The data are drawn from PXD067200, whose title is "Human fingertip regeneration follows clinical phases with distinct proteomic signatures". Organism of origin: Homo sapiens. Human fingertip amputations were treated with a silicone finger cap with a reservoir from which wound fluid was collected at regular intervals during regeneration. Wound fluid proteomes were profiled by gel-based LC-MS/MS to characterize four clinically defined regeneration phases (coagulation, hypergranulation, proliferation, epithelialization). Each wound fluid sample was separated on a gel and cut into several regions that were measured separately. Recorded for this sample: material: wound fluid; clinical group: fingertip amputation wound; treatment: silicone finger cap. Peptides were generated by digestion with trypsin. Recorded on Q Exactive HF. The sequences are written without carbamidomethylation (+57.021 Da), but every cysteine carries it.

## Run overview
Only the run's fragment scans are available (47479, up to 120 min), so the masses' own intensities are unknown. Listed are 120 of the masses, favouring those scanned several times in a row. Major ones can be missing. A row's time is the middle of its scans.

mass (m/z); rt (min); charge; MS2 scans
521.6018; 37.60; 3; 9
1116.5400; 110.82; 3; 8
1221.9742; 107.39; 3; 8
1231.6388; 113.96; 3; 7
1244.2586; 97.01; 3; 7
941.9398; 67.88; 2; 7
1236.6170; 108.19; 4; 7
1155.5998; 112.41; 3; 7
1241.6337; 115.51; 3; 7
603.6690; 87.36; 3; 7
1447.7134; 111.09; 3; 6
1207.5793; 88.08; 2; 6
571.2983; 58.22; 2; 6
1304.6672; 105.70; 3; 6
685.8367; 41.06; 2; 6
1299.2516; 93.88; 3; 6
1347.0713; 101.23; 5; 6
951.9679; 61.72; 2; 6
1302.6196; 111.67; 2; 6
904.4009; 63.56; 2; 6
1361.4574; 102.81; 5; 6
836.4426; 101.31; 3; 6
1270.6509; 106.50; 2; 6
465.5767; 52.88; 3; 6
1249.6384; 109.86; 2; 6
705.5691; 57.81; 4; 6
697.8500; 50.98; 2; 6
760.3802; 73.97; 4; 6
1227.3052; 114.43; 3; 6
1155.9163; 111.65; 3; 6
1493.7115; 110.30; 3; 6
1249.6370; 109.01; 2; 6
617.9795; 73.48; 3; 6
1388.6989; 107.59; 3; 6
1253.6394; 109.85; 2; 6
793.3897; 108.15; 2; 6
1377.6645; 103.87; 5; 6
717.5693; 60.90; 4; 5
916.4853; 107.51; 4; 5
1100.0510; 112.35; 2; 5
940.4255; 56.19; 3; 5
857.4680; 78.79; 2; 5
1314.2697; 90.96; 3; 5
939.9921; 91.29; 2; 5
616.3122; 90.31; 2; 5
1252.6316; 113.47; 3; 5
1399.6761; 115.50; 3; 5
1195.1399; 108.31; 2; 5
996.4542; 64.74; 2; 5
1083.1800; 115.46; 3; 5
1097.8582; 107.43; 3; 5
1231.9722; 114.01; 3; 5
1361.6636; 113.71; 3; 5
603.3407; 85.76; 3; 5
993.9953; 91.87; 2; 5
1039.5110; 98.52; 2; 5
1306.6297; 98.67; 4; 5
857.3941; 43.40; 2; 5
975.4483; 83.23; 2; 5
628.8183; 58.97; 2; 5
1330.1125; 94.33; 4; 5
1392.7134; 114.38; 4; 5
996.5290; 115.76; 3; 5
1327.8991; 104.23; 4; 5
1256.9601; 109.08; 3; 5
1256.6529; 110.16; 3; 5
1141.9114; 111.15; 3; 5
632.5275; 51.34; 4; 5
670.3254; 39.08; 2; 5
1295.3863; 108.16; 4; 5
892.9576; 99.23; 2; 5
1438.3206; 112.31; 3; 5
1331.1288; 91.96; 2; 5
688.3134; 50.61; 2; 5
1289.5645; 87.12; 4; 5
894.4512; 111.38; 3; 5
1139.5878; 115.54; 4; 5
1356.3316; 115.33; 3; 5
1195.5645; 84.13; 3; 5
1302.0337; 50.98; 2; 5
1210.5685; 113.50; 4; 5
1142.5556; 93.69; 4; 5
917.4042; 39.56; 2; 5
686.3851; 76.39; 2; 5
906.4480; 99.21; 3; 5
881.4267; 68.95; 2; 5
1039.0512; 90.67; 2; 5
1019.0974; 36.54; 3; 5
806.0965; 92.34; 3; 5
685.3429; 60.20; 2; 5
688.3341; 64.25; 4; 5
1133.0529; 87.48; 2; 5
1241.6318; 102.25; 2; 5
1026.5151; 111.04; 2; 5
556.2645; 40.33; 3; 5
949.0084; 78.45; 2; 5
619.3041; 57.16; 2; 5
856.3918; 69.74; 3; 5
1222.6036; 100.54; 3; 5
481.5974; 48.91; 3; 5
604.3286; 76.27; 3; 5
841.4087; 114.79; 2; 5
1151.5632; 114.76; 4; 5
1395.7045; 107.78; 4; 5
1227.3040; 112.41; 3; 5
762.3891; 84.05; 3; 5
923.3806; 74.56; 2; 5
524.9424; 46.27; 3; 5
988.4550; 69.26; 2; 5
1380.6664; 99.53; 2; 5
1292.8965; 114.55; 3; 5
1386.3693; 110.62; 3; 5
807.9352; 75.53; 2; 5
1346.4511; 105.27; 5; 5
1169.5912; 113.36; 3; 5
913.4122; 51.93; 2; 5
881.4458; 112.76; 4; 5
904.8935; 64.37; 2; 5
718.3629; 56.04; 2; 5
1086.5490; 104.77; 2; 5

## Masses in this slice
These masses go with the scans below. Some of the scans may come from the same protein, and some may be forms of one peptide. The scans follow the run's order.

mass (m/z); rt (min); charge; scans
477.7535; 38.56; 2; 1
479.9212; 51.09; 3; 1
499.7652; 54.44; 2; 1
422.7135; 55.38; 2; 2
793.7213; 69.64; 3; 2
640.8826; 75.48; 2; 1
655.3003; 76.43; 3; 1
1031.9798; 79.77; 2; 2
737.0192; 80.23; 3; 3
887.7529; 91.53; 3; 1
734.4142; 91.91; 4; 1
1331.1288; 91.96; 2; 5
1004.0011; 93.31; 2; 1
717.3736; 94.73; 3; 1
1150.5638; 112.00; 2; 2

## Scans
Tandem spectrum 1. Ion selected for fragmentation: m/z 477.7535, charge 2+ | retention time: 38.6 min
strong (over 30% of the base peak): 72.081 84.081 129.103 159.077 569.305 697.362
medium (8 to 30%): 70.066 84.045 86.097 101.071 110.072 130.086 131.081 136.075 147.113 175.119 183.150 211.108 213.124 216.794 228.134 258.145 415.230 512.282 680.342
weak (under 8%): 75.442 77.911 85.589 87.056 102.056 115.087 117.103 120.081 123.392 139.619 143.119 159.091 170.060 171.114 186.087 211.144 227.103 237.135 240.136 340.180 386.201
Marked peaks:
y1 +R: 175.119
y3 +PE(me): 415.230
y4 +P: 512.282
y5 +G: 569.305
y6 +Q: 697.362
b2 +SA: 159.077
b3 +V: 258.145
b4 +Q: 386.201
y6-NH3: 680.342
y6-H2O^2: 340.180
b3-H2O: 240.136
a2: 131.081
int(AV-CO): 143.119
int(AV): 171.114
int(QG): 186.087
int(VQ): 228.134
imm(P): 70.066
imm(V): 72.081
imm(Q-NH3): 84.045
imm(Q): 101.071
Peptide call: SAVQGPPE(me)R, probability 0.90
Source protein: Immunoglobulin heavy constant alpha 1 (IGHA1, P01876) (or a close relative)

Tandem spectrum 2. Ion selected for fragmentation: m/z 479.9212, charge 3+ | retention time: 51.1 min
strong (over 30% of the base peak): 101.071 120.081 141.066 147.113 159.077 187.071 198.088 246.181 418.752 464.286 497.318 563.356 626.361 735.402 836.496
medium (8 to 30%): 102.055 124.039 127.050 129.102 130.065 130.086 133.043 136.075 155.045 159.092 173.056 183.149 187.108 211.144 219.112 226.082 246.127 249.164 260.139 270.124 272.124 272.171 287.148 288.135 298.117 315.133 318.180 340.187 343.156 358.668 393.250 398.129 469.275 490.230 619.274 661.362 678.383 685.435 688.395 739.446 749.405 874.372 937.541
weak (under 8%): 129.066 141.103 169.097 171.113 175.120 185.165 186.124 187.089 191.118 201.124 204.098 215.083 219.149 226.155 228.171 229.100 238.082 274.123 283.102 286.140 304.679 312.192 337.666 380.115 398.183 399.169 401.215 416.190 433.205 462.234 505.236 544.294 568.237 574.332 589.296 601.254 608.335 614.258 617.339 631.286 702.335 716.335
Marked peaks:
y1 +R: 175.120
y2 +P: 272.171
y4 +PK: 497.318
y4^2: 249.164
y5 +E: 626.361
y6 +I: 739.446
y7 +P: 836.496
y7^2: 418.752
y8 +T: 937.541
y8^2: 469.275
b2 +GE: 187.071
b3 +Q: 315.133
y5-H2O^2: 304.679
y10-H2O^2: 617.339
a2: 159.077
int(TPI): 312.192
int(PIE): 340.187
int(QWT-H2O): 398.183
int(QWT): 416.190
imm(Q): 101.071
imm(E): 102.055
imm(W): 159.092
Peptide call: GEQWTPIEPKPR, probability 0.99
Source protein: Cytochrome b-245 light chain (CYBA, P13498)

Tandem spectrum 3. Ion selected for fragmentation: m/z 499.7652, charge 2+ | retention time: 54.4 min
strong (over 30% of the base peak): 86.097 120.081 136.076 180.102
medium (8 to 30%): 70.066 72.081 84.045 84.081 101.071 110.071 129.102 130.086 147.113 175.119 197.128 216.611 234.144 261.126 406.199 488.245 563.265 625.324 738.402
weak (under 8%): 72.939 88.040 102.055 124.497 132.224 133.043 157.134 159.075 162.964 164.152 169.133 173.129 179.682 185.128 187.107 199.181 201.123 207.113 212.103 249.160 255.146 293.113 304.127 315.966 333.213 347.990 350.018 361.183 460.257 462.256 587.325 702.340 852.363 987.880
Marked peaks:
y1 +K: 147.113
y2 +S: 234.144
y3 +V: 333.213
y4 +E: 462.256
y5 +Y: 625.324
y6 +I: 738.402
b2 +LM(ox): 261.126
y1-H2O: 129.102
y1-NH3: 130.086
b2-CH4SO: 197.128
int(IYE): 406.199
imm(V): 72.081
imm(E-H2O): 84.045
imm(K-NH3): 84.081
imm(L/I): 86.097
imm(E): 102.055
imm(Y): 136.076
Peptide call: LM(ox)IYEVSK, probability 0.99
Source protein: Immunoglobulin lambda variable 2-8 (IGLV2-8, P01709)

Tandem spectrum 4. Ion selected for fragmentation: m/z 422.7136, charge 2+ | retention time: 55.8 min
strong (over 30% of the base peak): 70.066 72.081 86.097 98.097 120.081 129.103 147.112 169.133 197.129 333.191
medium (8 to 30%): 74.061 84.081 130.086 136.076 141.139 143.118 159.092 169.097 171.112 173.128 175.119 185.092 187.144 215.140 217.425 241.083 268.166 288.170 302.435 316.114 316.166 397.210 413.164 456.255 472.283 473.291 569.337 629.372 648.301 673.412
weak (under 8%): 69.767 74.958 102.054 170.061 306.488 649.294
Marked peaks:
y1 +K: 147.112
y2 +W: 333.191
y5 +AED: 648.301
b2 +(+26)-VA: 197.129
b3 +A: 268.166
b4 +E: 397.210
y1-H2O: 129.103
y1-NH3: 130.086
y2-NH3: 316.166
a1: 98.097
a2: 169.133
int(AED): 316.114
imm(V): 72.081
imm(K-NH3): 84.081
imm(E): 102.054
imm(W): 159.092
Peptide call: (+26)-VAAEDWK, probability 0.90
Source protein: Immunoglobulin heavy constant alpha 1 (IGHA1, P01876) (or a close relative)

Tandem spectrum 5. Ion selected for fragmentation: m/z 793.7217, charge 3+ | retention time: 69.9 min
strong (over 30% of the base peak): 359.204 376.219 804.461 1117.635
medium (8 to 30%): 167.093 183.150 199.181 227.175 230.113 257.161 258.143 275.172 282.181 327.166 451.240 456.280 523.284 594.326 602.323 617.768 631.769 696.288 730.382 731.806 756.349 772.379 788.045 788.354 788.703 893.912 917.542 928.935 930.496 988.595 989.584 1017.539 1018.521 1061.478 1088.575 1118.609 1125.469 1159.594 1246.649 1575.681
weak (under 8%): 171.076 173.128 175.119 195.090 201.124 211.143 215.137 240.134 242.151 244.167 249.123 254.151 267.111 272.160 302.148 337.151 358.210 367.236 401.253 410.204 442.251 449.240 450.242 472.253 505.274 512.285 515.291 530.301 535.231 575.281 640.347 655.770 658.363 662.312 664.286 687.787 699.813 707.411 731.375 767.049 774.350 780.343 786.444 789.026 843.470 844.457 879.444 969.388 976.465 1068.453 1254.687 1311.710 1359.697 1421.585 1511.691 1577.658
Marked peaks:
y2 +QK: 275.172
y3 +T: 376.219
y4 +F: 523.284
y5 +A: 594.326
y6 +L: 707.411
y7 +P: 804.461
y8 +L: 917.542
y9 +A: 988.595
y10 +E: 1117.635
y11 +H: 1254.687
y12 +G: 1311.710
y17^2: 976.465
b3 +(+26)-KGD: 327.166
b5 +TF: 575.281
b6 +S: 662.312
b8 +CM(ox): 969.388
b9 +V: 1068.453
b10 +G: 1125.469
b11^2 +H: 631.769
b12^2 +E: 696.288
b13^2 +A: 731.806
b14 +L: 1575.681
b14^2: 788.354
b17^2 +PLA: 928.935
y2-H2O: 257.161
y2-NH3: 258.143
y3-H2O: 358.210
y4-H2O: 505.274
y7-H2O: 786.444
b4-H2O: 410.204
b10-CH4SO: 1061.478
b12-NH3^2: 687.787
b14-CH4SO: 1511.691
prec-NH3^3: 788.045
int(GH-CO): 167.093
int(LP-CO): 183.150
int(GH): 195.090
int(LP): 211.143
int(TQ): 230.113
int(TF): 249.123
int(HE): 267.111
int(ALP): 282.181
Peptide call: (+26)-KGDTFSCM(ox)VGHEALPLAFTQK, probability 0.85
Source protein: Immunoglobulin heavy constant alpha 1 (IGHA1, P01876)

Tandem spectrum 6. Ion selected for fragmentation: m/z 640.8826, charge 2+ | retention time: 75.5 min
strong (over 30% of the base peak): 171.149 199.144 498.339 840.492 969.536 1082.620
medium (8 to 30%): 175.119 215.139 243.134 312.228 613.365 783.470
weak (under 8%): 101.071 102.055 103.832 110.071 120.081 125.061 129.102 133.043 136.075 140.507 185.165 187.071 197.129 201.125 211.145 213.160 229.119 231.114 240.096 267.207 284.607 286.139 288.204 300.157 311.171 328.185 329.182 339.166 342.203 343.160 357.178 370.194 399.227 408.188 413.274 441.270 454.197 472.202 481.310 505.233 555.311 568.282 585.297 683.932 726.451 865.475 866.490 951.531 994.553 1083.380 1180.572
Marked peaks:
y1 +R: 175.119
y2 +L: 288.204
y4 +PI: 498.339
y5 +D: 613.365
y6 +I: 726.451
y7 +G: 783.470
y8 +G: 840.492
y9 +E: 969.536
y10 +L: 1082.620
b2 +VV: 199.144
b3 +L: 312.228
b4 +E: 441.270
b6 +GG: 555.311
y4-NH3: 481.310
y9-H2O: 951.531
a2: 171.149
a4: 413.274
int(VL-CO): 185.165
int(EG): 187.071
int(ID-CO): 201.125
int(PI): 211.145
int(VL): 213.160
int(LE-CO): 215.139
int(ID): 229.119
int(LE): 243.134
int(GID): 286.139
int(LEG): 300.157
int(VLE): 342.203
int(GGID): 343.160
int(LEGG): 357.178
imm(E): 102.055
Peptide call: VVLEGGIDPILR, probability 0.99
Source protein: Myeloperoxidase (MPO, P05164)

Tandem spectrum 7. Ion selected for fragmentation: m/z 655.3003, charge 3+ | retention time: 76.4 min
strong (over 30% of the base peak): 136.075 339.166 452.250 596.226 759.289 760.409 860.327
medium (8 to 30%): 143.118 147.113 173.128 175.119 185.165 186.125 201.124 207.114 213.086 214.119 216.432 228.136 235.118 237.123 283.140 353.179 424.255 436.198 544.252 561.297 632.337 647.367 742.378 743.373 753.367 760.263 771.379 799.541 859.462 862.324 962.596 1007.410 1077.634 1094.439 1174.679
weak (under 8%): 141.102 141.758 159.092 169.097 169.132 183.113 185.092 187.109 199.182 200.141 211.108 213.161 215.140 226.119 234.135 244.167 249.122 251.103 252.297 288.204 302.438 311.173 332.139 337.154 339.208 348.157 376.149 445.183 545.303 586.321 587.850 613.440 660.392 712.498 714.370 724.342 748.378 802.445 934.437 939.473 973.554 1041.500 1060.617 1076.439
Marked peaks:
y1 +R: 175.119
y3 +CT: 436.198
y4 +C: 596.226
y5 +Y: 759.289
y6 +T: 860.327
y7 +F: 1007.410
y8 +S: 1094.439
b5: 544.252
b7 +IG: 714.370
b8 +G: 771.379
y8-H2O: 1076.439
b8-H2O: 753.367
b10-H2O: 939.473
int(GGV): 214.119
int(IGG): 228.136
int(GNCL): 445.183
imm(Y): 136.075
Peptide call: VGNCLIGGVSFTYCCTR, probability 0.99
Source protein: Defensin alpha 4 (DEFA4, P12838)

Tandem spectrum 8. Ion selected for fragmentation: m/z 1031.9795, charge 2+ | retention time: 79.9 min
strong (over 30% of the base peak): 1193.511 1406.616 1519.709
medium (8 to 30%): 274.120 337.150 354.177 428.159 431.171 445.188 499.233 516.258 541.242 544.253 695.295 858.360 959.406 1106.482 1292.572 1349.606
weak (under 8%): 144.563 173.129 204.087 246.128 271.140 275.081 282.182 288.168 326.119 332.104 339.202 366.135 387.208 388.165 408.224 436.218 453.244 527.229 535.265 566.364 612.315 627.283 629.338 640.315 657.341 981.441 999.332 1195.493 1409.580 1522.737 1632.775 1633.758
Compared with scan 7, the neutral mass is about 99.07 Da heavier. Recurring here: scan 7's b5. Moved by the same mass: that scan's y3 to 535.265 (y4 here), y4 to 695.295 (y5 here), y5 to 858.360 (y6 here), y6 to 959.406 (y7 here), y7 to 1106.482 (y8 here).
Marked peaks:
y4: 535.265
y5 +C: 695.295
y6 +Y: 858.360
y7 +T: 959.406
y8 +F: 1106.482
y9 +S: 1193.511
y10 +V: 1292.572
y11 +G: 1349.606
y12 +G: 1406.616
y13 +I: 1519.709
y14 +L: 1632.775
b3 +VGN: 271.140
b4 +C: 431.171
b5 +L: 544.253
b6 +I: 657.341
b5-NH3: 527.229
b6-NH3: 640.315
a5: 516.258
int(CL-CO): 246.128
int(CL): 274.120
int(NC): 275.081
int(GNC): 332.104
int(CLI): 387.208
int(NCL): 388.165
int(GNCL): 445.188
Peptide call: VGNCLIGGVSFTYCCTRV, probability 0.99
Source protein: Defensin alpha 4 (DEFA4, P12838)

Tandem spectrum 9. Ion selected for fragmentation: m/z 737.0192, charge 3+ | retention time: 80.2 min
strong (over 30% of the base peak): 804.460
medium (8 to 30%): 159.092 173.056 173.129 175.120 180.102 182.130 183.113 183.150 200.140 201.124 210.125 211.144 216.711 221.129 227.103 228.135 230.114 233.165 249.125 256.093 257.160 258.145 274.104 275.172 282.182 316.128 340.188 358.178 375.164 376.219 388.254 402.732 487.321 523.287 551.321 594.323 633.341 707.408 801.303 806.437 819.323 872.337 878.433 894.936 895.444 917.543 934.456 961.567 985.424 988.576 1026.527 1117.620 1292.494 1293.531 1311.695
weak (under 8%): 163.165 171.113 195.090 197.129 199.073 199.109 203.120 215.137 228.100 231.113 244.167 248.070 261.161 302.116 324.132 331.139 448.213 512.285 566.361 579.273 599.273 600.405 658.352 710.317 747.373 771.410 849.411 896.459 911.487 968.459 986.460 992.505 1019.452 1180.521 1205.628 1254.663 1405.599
Against scan 5, this peptide measures about 170.11 Da lighter. Shared peaks include that scan's y5, y6, y7, y8, y9, y10, y11 and y12. Moved by the same mass: scan 5's b14 to 1405.599 (b13 here).
Marked peaks:
y2 +QK: 275.172
y3 +T: 376.219
y4 +F: 523.287
y5 +A: 594.323
y6 +L: 707.408
y7 +P: 804.460
y7^2: 402.732
y8 +L: 917.543
y9 +A: 988.576
y10 +E: 1117.620
y11 +H: 1254.663
y12 +G: 1311.695
y14^2 +MV: 771.410
y16^2 +SC: 894.936
y17^2 +F: 968.459
b2 +GD: 173.056
b3 +T: 274.104
b12: 1292.494
b13 +L: 1405.599
y2-H2O: 257.160
y2-NH3: 258.145
y3-NH3^2: 180.102
b3-H2O: 256.093
int(ALP): 282.182
int(GHE): 324.132
int(PLAFTQ): 658.352
y16^2 13C: 895.444
Peptide call: GDTFSCMVGHEALPLAFTQK, probability 0.99
Source protein: Immunoglobulin heavy constant alpha 1 (IGHA1, P01876)

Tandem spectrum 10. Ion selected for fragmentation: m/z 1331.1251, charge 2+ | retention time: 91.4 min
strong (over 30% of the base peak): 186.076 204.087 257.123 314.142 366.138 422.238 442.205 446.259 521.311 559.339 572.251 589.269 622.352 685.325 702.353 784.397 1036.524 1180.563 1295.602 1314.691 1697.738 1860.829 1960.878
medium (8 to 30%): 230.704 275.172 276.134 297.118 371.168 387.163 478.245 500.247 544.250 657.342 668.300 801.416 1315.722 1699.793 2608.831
Marked peaks:
y2 +QK: 275.172
y3 +F: 422.238
y4 +V: 521.311
y5 +T: 622.352
y9: 1036.524
y11 +GS: 1180.563
y12 +D: 1295.602
y15 +CEI: 1697.738
y16 +Y: 1860.829
b3 +ANQ: 314.142
b4 +Q: 442.205
b5 +F: 589.269
b6 +L: 702.353
b7 +V: 801.416
b3-NH3: 297.118
b5-NH3: 572.251
b6-NH3: 685.325
b7-NH3: 784.397
int(QQ): 257.123
int(QF): 276.134
int(NQQ): 371.168
Peptide call: ANQQFLVYCEIDGSGNGWTVFQK, probability 0.99
Source protein: Fibrinogen gamma chain (FGG, P02679)

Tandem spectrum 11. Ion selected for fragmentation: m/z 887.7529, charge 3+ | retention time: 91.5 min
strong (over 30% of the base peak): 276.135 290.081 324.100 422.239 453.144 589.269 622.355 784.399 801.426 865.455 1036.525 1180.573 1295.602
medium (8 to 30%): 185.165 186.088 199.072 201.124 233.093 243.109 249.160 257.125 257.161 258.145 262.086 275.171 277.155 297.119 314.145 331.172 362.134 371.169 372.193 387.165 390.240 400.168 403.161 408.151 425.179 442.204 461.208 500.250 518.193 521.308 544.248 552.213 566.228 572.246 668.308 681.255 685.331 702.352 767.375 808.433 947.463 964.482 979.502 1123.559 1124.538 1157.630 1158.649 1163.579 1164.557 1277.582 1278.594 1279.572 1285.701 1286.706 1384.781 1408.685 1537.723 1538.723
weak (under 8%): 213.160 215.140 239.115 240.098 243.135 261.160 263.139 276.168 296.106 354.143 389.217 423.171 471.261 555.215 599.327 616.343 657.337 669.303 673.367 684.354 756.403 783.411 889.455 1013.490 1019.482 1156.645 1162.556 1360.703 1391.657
The same neutral mass as scan 10, at another charge and at about the same time. Recurring here: that scan's b7, y2, y3, y4, y5, y9, y11 and y12.
Marked peaks:
y2 +QK: 275.171
y3 +F: 422.239
y4 +V: 521.308
y4^2: 261.160
y5 +T: 622.355
y6 +W: 808.433
y7 +G: 865.455
y8 +N: 979.502
y9 +G: 1036.525
y10 +S: 1123.559
y11 +G: 1180.573
y12 +D: 1295.602
y13 +I: 1408.685
y14 +E: 1537.723
b2 +AN: 186.088
b3 +Q: 314.145
b4 +Q: 442.204
b5 +F: 589.269
b6 +L: 702.352
b7 +V: 801.426
b8 +Y: 964.482
y2-H2O: 257.161
y2-NH3: 258.145
y9-NH3: 1019.482
y11-H2O: 1162.556
y12-H2O: 1277.582
y12-NH3: 1278.594
y13-NH3: 1391.657
b3-NH3: 297.119
b4-NH3: 425.179
b5-NH3: 572.246
b6-H2O: 684.354
b6-NH3: 685.331
b7-H2O: 783.411
b7-NH3: 784.399
b8-NH3: 947.463
int(LV-CO): 185.165
int(TV): 201.124
int(LV): 213.160
int(EI-CO): 215.140
int(NQ): 243.109
int(EI): 243.135
int(QQ): 257.125
int(CE-CO): 262.086
int(VY): 263.139
int(QF): 276.135
int(CE): 290.081
int(YC-CO): 296.106
int(YC): 324.100
int(NQQ): 371.169
int(QFL): 389.217
int(VYC): 423.171
int(YCE): 453.144
int(CEID): 518.193
int(VYCE): 552.213
int(YCEI): 566.228
y14 13C: 1538.723
Peptide call: ANQQFLVYCEIDGSGNGWTVFQK, probability 0.99
Source protein: Fibrinogen gamma chain (FGG, P02679)

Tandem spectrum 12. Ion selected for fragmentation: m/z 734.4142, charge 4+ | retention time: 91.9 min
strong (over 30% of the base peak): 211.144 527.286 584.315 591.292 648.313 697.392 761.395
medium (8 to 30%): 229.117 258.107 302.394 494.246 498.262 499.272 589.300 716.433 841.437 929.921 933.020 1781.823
Marked peaks:
y5: 591.292
y6 +G: 648.313
y7 +L: 761.395
b16^2: 933.020
y6-CH4SO: 584.315
y10-NH3^2: 527.286
int(LP): 211.144
Peptide call: KIVGAMVQIITYRDYLPLVLGPTAM(ox)R, probability 0.60
Source protein: Myeloperoxidase (MPO, P05164), if the peptide is right

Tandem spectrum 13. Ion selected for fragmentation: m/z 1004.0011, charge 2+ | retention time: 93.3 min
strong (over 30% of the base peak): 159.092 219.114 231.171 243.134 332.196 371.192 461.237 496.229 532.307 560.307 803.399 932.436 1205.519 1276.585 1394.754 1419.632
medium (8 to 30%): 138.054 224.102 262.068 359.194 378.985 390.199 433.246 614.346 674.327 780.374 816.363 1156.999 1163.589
Marked peaks:
y2 +VI: 231.171
b2 +AF: 219.114
b3 +L: 332.196
b4 +E: 461.237
b5 +V: 560.307
b7 +NE: 803.399
b8 +E: 932.436
b11 +GSE: 1205.519
b12 +A: 1276.585
a4: 433.246
int(LE): 243.134
int(STAV): 359.194
int(FLE): 390.199
Peptide call: AFLEVNEEGSEAAASTAVVI, probability 0.90
Source protein: Antithrombin-III (SERPINC1, P01008)

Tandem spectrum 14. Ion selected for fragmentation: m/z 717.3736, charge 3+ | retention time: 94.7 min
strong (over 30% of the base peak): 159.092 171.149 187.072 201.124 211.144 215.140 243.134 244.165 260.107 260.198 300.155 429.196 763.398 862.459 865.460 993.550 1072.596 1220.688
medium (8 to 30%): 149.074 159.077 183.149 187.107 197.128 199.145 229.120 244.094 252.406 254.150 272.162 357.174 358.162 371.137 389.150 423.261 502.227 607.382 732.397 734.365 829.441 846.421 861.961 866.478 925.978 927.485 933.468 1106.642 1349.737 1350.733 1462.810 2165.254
Marked peaks:
y2 +LK: 260.198
y3 +Y: 423.261
y5 +LA: 607.382
y7 +EE: 865.460
y8 +K: 993.550
y9 +L: 1106.642
y10 +N: 1220.688
y11 +E: 1349.737
y12 +I: 1462.810
y15^2 +EMQ: 925.978
b2 +AD: 187.072
b3 +L: 300.155
b4 +E: 429.196
a2: 159.077
a3: 272.162
int(IEN): 357.174
int(DLE): 358.162
int(EMQ-H2O): 371.137
int(EMQ): 389.150
y11 13C: 1350.733
Peptide call: ADLEMQIENLKEELAYLK, probability 0.99
Source protein: Keratin, type I cytoskeletal 17 (KRT17, Q04695) (or a close relative)

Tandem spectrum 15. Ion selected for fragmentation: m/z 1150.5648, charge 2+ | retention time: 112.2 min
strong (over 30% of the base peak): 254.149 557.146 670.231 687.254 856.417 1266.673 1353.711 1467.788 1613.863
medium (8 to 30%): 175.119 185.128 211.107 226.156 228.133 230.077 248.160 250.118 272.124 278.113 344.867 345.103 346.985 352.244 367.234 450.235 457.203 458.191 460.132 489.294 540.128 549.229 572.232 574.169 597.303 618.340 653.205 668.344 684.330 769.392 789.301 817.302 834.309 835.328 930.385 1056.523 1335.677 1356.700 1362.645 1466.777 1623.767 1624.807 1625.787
Marked peaks:
y2 +TK: 248.160
y4 +AM: 450.235
y5 +F: 597.303
y6 +A: 668.344
y7 +T: 769.392
y8 +S: 856.417
y10 +SI: 1056.523
y12 +PL: 1266.673
y13 +S: 1353.711
y14 +L: 1466.777
y15 +F: 1613.863
b2 +ND: 230.077
b3 +N(deam): 345.103
b4 +D: 460.132
b5 +N: 574.169
b6 +I: 687.254
y13-H2O: 1335.677
b5-NH3: 557.146
b6-NH3: 670.231
b7-NH3: 817.302
b8-NH3: 930.385
int(NI): 228.133
y14 13C: 1467.788
Peptide call: NDN(deam)DNIFLSPLSISTAFAMTK, probability 0.95
Source protein: Antithrombin-III (SERPINC1, P01008)

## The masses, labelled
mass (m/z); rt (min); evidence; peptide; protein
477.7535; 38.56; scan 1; SAVQGPPE(me)R; IGHA1 (or a close relative)
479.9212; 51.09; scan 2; GEQWTPIEPKPR; CYBA
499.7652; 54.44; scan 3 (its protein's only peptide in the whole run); LM(ox)IYEVSK; IGLV2-8 (rests on one peptide)
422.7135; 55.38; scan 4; (+26)-VAAEDWK; IGHA1 (or a close relative)
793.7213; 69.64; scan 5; (+26)-KGDTFSCM(ox)VGHEALPLAFTQK; IGHA1
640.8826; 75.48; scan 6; VVLEGGIDPILR; MPO
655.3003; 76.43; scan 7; VGNCLIGGVSFTYCCTR; DEFA4
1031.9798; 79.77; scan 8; VGNCLIGGVSFTYCCTRV; DEFA4
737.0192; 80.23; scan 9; GDTFSCMVGHEALPLAFTQK; IGHA1
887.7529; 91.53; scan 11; ANQQFLVYCEIDGSGNGWTVFQK; FGG
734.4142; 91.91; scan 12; KIVGAMVQIITYRDYLPLVLGPTAM(ox)R (uncertain); MPO, if the peptide is right
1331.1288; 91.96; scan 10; ANQQFLVYCEIDGSGNGWTVFQK; FGG
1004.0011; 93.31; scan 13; AFLEVNEEGSEAAASTAVVI; SERPINC1
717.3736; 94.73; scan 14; ADLEMQIENLKEELAYLK; KRT17 (or a close relative)
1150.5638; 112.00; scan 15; NDN(deam)DNIFLSPLSISTAFAMTK; SERPINC1

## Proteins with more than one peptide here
- Scans 1, 4, 5 and 9: 4 peptides of Immunoglobulin heavy constant alpha 1 (IGHA1, P01876). These scans cover residues 169-177 and 300-327 of its 398 residues. 2 of the peptides could also come from a close relative.
- Scans 7 and 8: 2 peptides of Defensin alpha 4 (DEFA4, P12838). These scans cover residues 79-96 of its 97 residues.
- Scans 13 and 15: 2 peptides of Antithrombin-III (SERPINC1, P01008). These scans cover residues 103-123 and 403-422 of its 464 residues.